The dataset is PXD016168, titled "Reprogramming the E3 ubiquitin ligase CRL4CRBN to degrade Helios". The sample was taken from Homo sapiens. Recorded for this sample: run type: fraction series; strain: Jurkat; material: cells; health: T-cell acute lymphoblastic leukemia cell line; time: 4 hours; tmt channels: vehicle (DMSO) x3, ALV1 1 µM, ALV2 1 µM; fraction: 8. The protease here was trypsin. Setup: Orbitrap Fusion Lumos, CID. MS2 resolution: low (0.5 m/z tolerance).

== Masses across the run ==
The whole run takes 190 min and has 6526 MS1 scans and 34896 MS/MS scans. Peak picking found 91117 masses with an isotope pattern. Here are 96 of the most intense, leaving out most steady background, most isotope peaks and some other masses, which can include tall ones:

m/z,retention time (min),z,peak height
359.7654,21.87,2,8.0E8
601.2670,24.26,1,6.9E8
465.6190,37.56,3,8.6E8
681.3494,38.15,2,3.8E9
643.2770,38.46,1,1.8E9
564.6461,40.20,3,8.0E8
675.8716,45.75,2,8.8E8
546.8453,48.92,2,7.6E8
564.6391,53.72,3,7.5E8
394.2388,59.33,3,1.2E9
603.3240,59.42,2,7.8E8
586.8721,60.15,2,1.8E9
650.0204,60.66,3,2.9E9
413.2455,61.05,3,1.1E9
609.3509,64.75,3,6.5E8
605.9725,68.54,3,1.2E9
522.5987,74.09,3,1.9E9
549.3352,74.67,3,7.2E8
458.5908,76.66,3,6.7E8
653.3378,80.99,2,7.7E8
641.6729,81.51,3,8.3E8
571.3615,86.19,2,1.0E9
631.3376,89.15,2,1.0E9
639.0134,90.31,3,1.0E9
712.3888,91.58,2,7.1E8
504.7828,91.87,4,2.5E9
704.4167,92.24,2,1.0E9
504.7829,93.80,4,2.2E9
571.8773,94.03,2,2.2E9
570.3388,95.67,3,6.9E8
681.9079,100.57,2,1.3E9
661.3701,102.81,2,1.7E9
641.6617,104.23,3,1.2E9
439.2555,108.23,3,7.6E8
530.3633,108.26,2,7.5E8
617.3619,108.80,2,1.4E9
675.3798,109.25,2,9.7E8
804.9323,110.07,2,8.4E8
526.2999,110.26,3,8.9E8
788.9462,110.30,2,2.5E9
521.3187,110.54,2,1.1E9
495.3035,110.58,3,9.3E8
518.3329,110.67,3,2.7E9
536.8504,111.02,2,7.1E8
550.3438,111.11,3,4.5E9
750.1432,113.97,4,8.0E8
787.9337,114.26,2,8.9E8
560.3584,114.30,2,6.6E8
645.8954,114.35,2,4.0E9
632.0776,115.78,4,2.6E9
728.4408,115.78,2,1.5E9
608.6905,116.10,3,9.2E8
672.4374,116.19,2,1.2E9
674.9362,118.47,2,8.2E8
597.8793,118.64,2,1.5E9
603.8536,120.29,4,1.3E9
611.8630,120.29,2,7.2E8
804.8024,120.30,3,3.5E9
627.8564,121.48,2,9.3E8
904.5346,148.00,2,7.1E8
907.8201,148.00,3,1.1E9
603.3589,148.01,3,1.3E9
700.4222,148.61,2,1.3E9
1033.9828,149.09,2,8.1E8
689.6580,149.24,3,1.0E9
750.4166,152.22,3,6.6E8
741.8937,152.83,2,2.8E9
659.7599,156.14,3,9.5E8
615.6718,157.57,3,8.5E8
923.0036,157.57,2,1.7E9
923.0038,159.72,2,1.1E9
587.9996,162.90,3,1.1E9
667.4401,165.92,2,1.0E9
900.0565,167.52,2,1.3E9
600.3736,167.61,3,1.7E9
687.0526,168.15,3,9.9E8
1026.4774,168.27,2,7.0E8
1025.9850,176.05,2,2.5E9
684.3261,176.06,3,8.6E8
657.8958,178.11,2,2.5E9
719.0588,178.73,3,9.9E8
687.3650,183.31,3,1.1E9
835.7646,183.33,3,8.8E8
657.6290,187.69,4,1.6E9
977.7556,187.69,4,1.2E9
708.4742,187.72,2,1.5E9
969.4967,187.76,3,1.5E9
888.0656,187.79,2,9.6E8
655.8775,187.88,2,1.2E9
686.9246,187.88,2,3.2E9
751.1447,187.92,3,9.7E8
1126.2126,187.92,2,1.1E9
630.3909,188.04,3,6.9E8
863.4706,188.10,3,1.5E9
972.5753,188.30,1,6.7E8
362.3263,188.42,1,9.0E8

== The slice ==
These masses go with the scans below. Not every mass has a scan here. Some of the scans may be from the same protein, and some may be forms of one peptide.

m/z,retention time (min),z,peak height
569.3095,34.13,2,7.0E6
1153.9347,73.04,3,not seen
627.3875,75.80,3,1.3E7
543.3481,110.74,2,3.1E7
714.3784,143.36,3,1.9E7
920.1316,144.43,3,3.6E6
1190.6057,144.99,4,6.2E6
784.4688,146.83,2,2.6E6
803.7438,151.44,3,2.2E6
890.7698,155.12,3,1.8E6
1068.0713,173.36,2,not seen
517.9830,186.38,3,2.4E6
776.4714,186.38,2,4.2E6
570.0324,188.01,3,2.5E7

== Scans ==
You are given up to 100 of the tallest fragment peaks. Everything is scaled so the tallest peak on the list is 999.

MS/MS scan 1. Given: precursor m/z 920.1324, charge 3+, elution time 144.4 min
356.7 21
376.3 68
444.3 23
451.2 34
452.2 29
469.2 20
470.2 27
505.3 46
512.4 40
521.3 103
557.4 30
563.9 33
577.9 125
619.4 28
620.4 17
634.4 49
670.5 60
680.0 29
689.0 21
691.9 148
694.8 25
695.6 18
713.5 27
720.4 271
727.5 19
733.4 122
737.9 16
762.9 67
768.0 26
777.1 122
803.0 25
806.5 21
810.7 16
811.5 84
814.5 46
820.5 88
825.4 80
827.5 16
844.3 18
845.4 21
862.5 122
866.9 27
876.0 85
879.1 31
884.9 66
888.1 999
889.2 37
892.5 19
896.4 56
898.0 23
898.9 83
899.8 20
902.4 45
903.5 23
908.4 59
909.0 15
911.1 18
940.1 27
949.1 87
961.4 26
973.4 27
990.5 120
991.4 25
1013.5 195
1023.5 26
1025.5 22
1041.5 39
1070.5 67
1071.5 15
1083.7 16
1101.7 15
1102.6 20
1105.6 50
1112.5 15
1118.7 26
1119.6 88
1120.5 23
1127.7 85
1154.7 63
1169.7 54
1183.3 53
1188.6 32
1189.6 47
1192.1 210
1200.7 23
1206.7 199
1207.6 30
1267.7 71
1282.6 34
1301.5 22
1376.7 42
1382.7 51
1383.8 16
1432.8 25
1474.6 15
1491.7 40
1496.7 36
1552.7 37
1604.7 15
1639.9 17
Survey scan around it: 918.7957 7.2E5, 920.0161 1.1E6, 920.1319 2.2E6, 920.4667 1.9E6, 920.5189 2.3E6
Shortlist:
1. (tmt)-SEHEISEIIDGLSEQENNEK(tmt) | firm
Protein: Nuclear receptor corepressor 1 (NCOR1, O75376)
Peaks accounted for: 720.4 b11++; 1192.1 b19++; 1206.7 y8; 1013.5 b16++ or a7; 691.9 b10++; 577.9 b8++; 733.4 y4; 777.1 b12++; 862.5 y5; 990.5 y6; 521.3 b7++; 1119.6 y7; 820.5 b13++; 949.1 b15++; 876.0 b14-H2O++; 1127.7 b18++; 811.5 b13-H2O++; 825.4 b5; 1267.7 b9; 376.3 y1; 1070.5 b17++; 1154.7 b8; 1382.7 b10; 634.4 b9++; 1189.6 y8-NH3; 505.3 y2; 1376.7 y10; 1491.7 y11; 1041.5 b7; 1552.7 b12; 1188.6 y8-H2O; 1207.6 y8 isotope; 619.4 y3; 1023.5 b7-H2O; 803.0 y12++; 991.4 y6 isotope; 1120.5 y7 isotope; 356.7 b4++; 845.4 y5-NH3; 689.0 y10++; 1639.9 b13; 1383.8 b10 isotope

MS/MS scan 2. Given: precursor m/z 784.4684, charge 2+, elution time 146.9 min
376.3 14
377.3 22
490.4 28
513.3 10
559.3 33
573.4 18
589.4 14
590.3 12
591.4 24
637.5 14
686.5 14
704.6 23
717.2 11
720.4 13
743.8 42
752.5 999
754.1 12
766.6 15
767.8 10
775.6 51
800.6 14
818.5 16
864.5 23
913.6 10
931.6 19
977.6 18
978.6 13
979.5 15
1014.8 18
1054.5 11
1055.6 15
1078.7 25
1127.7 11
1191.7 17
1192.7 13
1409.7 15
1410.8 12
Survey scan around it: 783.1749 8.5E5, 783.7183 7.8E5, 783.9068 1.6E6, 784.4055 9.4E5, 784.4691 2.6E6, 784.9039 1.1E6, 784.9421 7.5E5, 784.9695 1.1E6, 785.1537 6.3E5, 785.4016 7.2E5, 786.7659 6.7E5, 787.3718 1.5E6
Shortlist:
1. (tmt)-FLTINIM(ox)NK(tmt) | firm
Protein: Prolyl endopeptidase-like (PREPL, Q4J6C6)
Peaks accounted for: 775.6 parent-H2O++; 591.4 b3; 864.5 y5; 704.6 b4; 377.3 b1; 931.6 b6; 818.5 b5; 376.3 y1

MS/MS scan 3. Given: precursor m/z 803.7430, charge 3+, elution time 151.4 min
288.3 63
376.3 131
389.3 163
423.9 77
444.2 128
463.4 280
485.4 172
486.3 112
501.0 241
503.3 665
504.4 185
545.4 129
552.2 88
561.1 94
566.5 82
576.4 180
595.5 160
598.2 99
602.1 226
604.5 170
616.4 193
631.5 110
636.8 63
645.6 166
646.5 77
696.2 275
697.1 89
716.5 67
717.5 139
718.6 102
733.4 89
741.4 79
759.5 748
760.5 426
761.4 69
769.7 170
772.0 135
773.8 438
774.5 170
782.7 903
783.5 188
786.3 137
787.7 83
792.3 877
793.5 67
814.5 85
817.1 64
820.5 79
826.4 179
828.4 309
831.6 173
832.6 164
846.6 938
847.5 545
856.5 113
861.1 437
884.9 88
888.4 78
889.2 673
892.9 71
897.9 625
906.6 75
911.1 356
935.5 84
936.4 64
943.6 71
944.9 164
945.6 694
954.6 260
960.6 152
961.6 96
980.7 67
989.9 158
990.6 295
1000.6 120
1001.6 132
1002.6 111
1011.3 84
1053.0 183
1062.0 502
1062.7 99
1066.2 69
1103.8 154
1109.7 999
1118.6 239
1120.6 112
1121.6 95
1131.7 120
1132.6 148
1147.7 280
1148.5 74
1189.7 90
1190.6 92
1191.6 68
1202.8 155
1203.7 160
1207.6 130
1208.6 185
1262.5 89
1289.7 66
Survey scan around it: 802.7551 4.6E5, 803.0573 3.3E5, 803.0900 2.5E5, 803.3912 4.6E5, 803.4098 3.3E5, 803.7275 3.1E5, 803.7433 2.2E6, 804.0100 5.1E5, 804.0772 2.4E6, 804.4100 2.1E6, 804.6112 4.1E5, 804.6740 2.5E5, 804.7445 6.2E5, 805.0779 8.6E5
Shortlist:
1. (tmt)-MIATISPGMASC(cam)ENTLNTLR | firm
Protein: Kinesin-like protein KIF2A (KIF2A, O00139)
Peaks accounted for: 846.6 b6; 782.7 y14++; 759.5 b5; 503.3 y4; 897.9 b15++; 847.5 b6 isotope; 1062.0 b18++; 760.5 b5 isotope; 602.1 b10++; 616.4 y5; 504.4 y4 isotope; 831.6 y7; 485.4 y4-H2O; 604.5 y10++; 645.6 b11++; 389.3 y3; 1202.8 b10; 960.6 y8; 717.5 y6; 1207.6 y10; 545.4 b3; 1131.7 b9; 1000.6 b8; 1120.6 y9; 961.6 y8 isotope; 1121.6 y9 isotope; 561.1 y9++; 814.5 y7-NH3; 1011.3 b17++; 741.4 b5-H2O; 888.4 b15-H2O++; 716.5 b12-H2O++; 1289.7 b11; 817.1 y15-H2O++; 288.3 y2

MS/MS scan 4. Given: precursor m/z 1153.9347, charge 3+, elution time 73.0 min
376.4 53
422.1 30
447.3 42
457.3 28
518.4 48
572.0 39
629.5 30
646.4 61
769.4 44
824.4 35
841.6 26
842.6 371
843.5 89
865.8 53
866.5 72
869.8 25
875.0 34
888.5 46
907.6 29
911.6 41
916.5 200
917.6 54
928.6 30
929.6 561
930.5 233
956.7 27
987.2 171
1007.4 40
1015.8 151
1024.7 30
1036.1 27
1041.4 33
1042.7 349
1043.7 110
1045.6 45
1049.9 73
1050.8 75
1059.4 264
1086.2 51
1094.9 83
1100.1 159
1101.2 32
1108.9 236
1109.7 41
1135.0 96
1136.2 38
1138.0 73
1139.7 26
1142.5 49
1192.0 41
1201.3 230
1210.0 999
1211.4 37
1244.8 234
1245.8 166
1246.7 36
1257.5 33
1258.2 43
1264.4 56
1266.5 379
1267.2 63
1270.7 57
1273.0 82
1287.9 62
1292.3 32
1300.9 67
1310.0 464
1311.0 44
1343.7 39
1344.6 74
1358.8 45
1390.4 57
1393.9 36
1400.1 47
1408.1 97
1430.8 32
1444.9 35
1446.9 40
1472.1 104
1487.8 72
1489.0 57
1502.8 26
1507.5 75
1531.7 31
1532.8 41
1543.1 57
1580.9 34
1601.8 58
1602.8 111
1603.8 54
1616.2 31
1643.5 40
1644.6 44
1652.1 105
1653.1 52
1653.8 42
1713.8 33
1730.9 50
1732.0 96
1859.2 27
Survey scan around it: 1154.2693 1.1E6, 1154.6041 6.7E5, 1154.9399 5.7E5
Shortlist:
1. (tmt)-ARPSQFPEQSSSAQQNGSVSDISPVQAAK(tmt) | firm
Protein: Kinesin-like protein KIF2A (KIF2A, O00139)
Peaks accounted for: 1210.0 b21++; 929.6 y7; 1310.0 b23++; 1266.5 b22++; 842.6 y6; 1042.7 y8; 1059.4 b18++; 1108.9 b19++; 1244.8 y10; 930.5 y7 isotope; 916.5 b6; 987.2 b16++; 1245.8 y10 isotope; 1015.8 b17++; 1602.8 b13; 1043.7 y8 isotope; 1472.1 b26++; 1408.1 b25++; 843.5 y6 isotope; 1273.0 y23++; 1487.8 y13; 646.4 y4; 1601.8 y14; 1270.7 b9; 1489.0 y13 isotope; 917.6 b6 isotope; 1603.8 b13 isotope; 376.4 y1; 1730.9 b14; 518.4 y3; 447.3 y2; 911.6 y7-H2O; 1343.7 y11; 1713.8 b14-NH3; 1430.8 y12; 629.5 y4-NH3; 1024.7 y8-H2O; 457.3 b2; 1139.7 y9-H2O

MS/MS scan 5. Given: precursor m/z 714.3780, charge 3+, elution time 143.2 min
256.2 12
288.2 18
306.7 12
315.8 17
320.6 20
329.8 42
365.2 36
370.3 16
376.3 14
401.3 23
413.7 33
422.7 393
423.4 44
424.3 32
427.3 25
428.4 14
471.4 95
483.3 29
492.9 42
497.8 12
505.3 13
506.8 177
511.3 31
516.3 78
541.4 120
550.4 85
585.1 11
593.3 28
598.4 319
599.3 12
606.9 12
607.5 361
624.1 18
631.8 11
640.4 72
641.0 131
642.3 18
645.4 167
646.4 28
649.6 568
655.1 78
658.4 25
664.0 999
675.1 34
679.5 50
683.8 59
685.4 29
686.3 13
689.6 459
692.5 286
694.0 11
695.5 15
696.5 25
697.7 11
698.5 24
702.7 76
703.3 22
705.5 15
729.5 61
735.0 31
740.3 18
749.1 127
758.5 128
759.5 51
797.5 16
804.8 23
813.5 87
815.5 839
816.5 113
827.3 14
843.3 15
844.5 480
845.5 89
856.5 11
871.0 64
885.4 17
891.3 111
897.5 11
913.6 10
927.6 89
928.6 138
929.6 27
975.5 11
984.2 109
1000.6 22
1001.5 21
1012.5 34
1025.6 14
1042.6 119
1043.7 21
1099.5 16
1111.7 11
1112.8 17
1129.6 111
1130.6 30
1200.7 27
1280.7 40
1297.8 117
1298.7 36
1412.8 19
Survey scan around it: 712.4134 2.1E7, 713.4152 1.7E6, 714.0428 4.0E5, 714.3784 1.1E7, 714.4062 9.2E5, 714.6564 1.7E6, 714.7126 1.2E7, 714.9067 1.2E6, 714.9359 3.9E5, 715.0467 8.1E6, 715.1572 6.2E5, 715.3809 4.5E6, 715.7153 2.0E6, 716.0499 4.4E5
Shortlist:
1. (tmt)-GHSFADPASNLGLEDIIR | firm
Protein: Nuclear receptor corepressor 1 (NCOR1, O75376)
Peaks accounted for: 664.0 b11++; 815.5 y7; 649.6 y12++; 844.5 b6; 422.7 b6++; 607.5 b10++; 598.4 b10-H2O++; 692.5 b12++; 506.8 b8++; 645.4 y5; 928.6 y8; 758.5 y6; 749.1 b13++; 541.4 b9-H2O++; 1042.6 y9; 1297.8 y12; 816.5 y7 isotope; 1129.6 y10; 984.2 b17++; 471.4 b7++; 845.5 b6 isotope; 927.6 b16++; 813.5 b14++; 550.4 b9++; 516.3 y4; 871.0 b15++; 729.5 b5; 759.5 y6 isotope; 329.8 b4++; 1280.7 y12-NH3; 1298.7 y12 isotope; 365.2 b5++; 1012.5 b8; 511.3 b3; 1130.6 y10 isotope; 483.3 a3; 646.4 y5 isotope; 929.6 y8 isotope; 1200.7 y11; 658.4 b4; 401.3 y3; 1043.7 y9 isotope; 1412.8 y13; 1099.5 b9

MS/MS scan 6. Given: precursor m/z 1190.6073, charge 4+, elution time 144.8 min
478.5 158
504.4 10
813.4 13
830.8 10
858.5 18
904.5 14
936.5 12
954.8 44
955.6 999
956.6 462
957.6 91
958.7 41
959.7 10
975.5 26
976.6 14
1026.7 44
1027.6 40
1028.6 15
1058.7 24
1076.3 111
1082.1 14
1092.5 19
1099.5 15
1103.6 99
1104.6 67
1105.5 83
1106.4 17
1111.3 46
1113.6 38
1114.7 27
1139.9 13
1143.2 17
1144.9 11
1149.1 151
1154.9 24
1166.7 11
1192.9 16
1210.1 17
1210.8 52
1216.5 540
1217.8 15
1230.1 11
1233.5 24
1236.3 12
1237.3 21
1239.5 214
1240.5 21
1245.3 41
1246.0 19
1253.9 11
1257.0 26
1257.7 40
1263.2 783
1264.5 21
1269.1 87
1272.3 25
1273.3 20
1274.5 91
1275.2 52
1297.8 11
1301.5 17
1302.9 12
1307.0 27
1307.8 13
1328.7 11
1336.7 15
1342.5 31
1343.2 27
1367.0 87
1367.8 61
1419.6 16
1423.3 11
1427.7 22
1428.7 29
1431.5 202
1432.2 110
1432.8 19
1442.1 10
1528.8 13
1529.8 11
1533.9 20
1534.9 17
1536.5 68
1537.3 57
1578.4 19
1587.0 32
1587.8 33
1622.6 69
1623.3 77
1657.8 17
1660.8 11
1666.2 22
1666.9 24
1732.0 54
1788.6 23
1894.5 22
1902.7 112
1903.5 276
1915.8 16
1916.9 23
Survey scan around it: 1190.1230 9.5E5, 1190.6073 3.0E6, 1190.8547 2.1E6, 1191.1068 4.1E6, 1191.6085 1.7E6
Shortlist: unassigned

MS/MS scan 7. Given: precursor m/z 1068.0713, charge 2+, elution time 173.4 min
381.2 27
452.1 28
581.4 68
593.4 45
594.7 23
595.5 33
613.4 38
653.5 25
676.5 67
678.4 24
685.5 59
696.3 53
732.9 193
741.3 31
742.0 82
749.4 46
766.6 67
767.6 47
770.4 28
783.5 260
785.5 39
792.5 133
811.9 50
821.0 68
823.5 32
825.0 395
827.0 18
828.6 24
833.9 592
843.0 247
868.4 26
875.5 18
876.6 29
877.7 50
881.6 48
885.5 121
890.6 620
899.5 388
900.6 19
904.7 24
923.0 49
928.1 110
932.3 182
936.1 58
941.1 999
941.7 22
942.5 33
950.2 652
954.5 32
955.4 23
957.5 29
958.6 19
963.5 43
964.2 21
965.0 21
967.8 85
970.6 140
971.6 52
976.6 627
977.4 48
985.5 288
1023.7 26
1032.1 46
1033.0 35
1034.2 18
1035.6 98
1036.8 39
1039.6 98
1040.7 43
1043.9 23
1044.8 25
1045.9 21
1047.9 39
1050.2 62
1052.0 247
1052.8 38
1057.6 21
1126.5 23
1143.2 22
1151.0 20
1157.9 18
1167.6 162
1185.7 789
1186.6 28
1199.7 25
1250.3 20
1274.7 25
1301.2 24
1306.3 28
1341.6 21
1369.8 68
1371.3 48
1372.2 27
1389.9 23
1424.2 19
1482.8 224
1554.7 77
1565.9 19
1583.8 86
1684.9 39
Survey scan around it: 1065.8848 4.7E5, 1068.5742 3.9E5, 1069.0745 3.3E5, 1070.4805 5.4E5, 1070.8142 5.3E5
Shortlist:
1. (tmt)-TLHGQGFSQPSLTTLTAF | firm
Protein: Prolyl endopeptidase-like (PREPL, Q4J6C6)
Peaks accounted for: 941.1 b16-H2O++; 1185.7 b9; 950.2 b16++; 976.6 b17-H2O++; 890.6 b15-H2O++; 833.9 b14-H2O++; 899.5 b15++; 985.5 b17++; 783.5 b13-H2O++; 843.0 b14++; 1482.8 b12; 732.9 b12-H2O++; 1167.6 b9-H2O; 970.6 b7; 792.5 b13++; 1039.6 b8-H2O; 1583.8 b13; 742.0 b12++; 1554.7 y15; 581.4 b3; 971.6 b7 isotope; 1684.9 b14; 942.5 a7; 823.5 b6; 1186.6 b9 isotope; 653.5 y6; 1057.6 b8; 1565.9 b13-H2O

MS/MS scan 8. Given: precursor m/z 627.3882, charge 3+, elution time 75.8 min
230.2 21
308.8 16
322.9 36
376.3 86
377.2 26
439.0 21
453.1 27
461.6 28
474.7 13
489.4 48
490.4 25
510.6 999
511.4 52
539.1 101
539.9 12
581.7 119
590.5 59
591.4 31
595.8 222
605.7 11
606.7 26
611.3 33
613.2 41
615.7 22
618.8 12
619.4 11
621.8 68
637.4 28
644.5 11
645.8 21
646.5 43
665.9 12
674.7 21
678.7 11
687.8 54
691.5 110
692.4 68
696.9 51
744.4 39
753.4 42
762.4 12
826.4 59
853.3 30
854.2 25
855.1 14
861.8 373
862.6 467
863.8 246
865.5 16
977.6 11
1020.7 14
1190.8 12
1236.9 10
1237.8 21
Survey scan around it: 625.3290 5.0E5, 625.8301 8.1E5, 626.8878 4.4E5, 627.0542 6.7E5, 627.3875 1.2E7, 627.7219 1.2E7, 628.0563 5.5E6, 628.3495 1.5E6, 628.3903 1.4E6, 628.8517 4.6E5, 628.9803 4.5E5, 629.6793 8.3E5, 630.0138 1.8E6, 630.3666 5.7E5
Shortlist:
1. (tmt)-GK(tmt)PYDGITTIK(tmt) | firm
Protein: Nuclear receptor corepressor 1 (NCOR1, O75376)
Peaks accounted for: 510.6 b5++; 861.8 y6; 595.8 b7++; 691.5 y4; 539.1 b6++; 376.3 y1; 590.5 y3; 696.9 b9++; 489.4 y2; 322.9 b2++; 377.2 y1 isotope; 644.5 b2

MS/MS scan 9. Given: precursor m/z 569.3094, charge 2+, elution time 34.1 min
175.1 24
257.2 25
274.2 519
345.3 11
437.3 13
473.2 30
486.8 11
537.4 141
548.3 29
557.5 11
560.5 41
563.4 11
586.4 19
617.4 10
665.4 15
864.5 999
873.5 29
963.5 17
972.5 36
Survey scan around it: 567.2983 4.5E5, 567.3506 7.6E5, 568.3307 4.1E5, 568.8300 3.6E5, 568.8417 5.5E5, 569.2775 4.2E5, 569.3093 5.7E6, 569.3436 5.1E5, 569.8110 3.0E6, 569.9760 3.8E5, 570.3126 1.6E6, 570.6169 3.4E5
Shortlist:
1. (tmt)-NEIYDVR | firm
Protein: Structural maintenance of chromosomes protein 6 (SMC6, Q96SB8)
Peaks accounted for: 864.5 b5; 274.2 y2; 560.5 parent-H2O++; 473.2 b2; 257.2 y2-NH3; 175.1 y1; 586.4 b3; 963.5 b6

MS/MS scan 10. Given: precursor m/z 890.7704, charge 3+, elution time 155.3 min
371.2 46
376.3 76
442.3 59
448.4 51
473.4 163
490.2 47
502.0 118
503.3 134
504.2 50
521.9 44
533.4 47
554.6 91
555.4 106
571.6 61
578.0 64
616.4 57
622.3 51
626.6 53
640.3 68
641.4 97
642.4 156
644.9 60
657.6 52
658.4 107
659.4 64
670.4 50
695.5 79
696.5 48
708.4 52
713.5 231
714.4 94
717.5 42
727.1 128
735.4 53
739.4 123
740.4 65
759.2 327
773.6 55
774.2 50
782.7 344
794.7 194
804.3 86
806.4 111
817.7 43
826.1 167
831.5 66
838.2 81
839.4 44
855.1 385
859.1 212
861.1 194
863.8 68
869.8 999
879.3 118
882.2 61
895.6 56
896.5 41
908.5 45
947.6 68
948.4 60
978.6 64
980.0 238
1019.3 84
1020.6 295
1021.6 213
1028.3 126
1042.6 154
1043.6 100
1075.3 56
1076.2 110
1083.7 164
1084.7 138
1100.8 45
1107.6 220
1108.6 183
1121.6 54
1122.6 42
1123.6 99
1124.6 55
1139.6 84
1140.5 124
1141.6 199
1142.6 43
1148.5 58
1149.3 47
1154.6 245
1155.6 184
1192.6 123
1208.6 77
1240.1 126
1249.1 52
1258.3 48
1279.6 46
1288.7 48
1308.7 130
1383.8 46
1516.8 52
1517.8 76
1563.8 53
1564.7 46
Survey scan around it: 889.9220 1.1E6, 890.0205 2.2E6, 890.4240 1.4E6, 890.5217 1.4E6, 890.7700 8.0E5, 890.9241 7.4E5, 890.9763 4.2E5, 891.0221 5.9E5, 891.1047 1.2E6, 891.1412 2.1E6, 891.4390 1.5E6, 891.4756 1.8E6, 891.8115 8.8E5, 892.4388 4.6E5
Relative to scan 3, the neutral mass is about 261.08 Da heavier. The peaks in common include scan 3's y4, y5, y7 and y14++. Moved by the same mass, divided by the ion's charge: that scan's b3 to 806.4 (b5 here), b5 to 1020.6 (b7 here), b6 to 1107.6 (b8 here), b15++ to 1028.3 (b17++ here), b17++ to 1141.6 (b19++ here).
Shortlist:
1. (tmt)-TC(cam)MIATISPGMASC(cam)ENTLNTLR | good
Protein: Kinesin-like protein KIF2A (KIF2A, O00139)
Peaks accounted for: 782.7 y14++; 1020.6 b7; 1107.6 b8; 1021.6 b7 isotope; 1141.6 b19++; 1108.6 b8 isotope; 826.1 y15++; 473.4 b2-H2O; 503.3 y4; 1028.3 b17++; 806.4 b5; 554.6 b8++; 831.5 y7; 616.4 y5; 1563.8 y14; 735.4 b4; 622.3 b3; 504.2 y4 isotope; 1564.7 y14 isotope

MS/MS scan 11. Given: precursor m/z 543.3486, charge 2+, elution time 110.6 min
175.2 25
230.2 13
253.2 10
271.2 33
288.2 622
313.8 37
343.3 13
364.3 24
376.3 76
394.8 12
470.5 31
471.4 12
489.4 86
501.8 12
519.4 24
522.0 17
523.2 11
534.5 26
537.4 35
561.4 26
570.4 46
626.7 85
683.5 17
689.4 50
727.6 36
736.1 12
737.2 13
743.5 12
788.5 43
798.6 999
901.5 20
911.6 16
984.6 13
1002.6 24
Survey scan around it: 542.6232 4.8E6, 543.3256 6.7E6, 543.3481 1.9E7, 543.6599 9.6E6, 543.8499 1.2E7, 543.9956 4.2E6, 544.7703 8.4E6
Shortlist:
1. (tmt)-LQVLDLR | fair
2. (tmt)-LQVIDIR | speculative
The I/L forms fit the peaks equally well.
Protein: Serine/threonine-protein kinase MRCK gamma (CDC42BPG, Q6DT37) (or a close relative)
Peaks accounted for, taking the likeliest candidate: 798.6 b5; 288.2 y2; 570.4 b3; 271.2 y2-NH3; 534.5 parent-H2O++; 175.2 y1; 683.5 b4; 911.6 b6; 343.3 b1

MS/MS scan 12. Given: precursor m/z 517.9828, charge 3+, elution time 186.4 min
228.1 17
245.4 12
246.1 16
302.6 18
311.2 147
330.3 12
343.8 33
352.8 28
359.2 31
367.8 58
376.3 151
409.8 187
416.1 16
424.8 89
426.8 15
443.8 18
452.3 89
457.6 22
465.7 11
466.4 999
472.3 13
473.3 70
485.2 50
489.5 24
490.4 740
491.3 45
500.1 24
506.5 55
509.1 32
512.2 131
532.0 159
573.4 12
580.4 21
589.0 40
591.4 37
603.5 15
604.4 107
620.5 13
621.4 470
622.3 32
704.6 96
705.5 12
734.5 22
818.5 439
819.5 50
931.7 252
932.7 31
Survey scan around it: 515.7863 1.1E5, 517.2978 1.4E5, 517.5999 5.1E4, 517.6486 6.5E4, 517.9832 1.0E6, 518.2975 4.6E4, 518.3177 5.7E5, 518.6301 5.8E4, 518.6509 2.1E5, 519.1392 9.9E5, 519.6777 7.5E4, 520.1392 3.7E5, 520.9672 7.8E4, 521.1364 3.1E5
Against scan 2, the neutral mass is about 16.00 Da lighter. Recurring here: scan 2's b3, b4, b5, b6 and y1.
Shortlist:
1. (tmt)-FLTINIMNK(tmt) | firm
Protein: Prolyl endopeptidase-like (PREPL, Q4J6C6)
Peaks accounted for: 466.4 b6++; 490.4 y2 or b2; 621.4 y3; 818.5 b5; 931.7 b6; 409.8 b5++; 532.0 y7++ or b7++; 376.3 y1; 311.2 y3++; 512.2 parent-H2O+++; 604.4 y3-NH3; 704.6 b4; 424.8 y5++; 367.8 y4++; 819.5 b5 isotope; 591.4 b3; 343.8 b4-H2O++; 622.3 y3 isotope; 932.7 b6 isotope; 352.8 b4++; 734.5 y4; 705.5 b4 isotope

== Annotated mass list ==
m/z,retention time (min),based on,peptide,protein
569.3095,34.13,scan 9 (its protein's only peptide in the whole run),(tmt)-NEIYDVR,SMC6 (rests on one peptide)
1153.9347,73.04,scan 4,(tmt)-ARPSQFPEQSSSAQQNGSVSDISPVQAAK(tmt),KIF2A
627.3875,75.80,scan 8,(tmt)-GK(tmt)PYDGITTIK(tmt),NCOR1
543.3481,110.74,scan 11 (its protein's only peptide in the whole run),(tmt)-LQVLDLR (I or L uncertain),CDC42BPG (or a close relative) (rests on one peptide)
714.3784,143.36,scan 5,(tmt)-GHSFADPASNLGLEDIIR,NCOR1
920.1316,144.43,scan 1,(tmt)-SEHEISEIIDGLSEQENNEK(tmt),NCOR1
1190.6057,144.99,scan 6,unlabelled,-
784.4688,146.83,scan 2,(tmt)-FLTINIM(ox)NK(tmt),PREPL
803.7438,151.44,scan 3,(tmt)-MIATISPGMASC(cam)ENTLNTLR,KIF2A
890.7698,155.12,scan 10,(tmt)-TC(cam)MIATISPGMASC(cam)ENTLNTLR,KIF2A
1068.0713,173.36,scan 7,(tmt)-TLHGQGFSQPSLTTLTAF,PREPL
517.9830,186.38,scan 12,(tmt)-FLTINIMNK(tmt),PREPL
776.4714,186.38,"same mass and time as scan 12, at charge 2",(tmt)-FLTINIMNK(tmt),PREPL
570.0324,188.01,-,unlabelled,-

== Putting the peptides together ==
- Scans 1, 5 and 8: 3 peptides of Nuclear receptor corepressor 1 (NCOR1, O75376). These scans cover residues 376-395, 1335-1345 and 2251-2268 of its 2440 residues.
- Scans 2, 7 and 12: 2 peptides of Prolyl endopeptidase-like (PREPL, Q4J6C6). These scans cover residues 264-272 and 541-558 of its 727 residues.
- Scans 3, 4 and 10: 3 peptides of Kinesin-like protein KIF2A (KIF2A, O00139). These scans cover residues 118-146 and 524-545 of its 706 residues.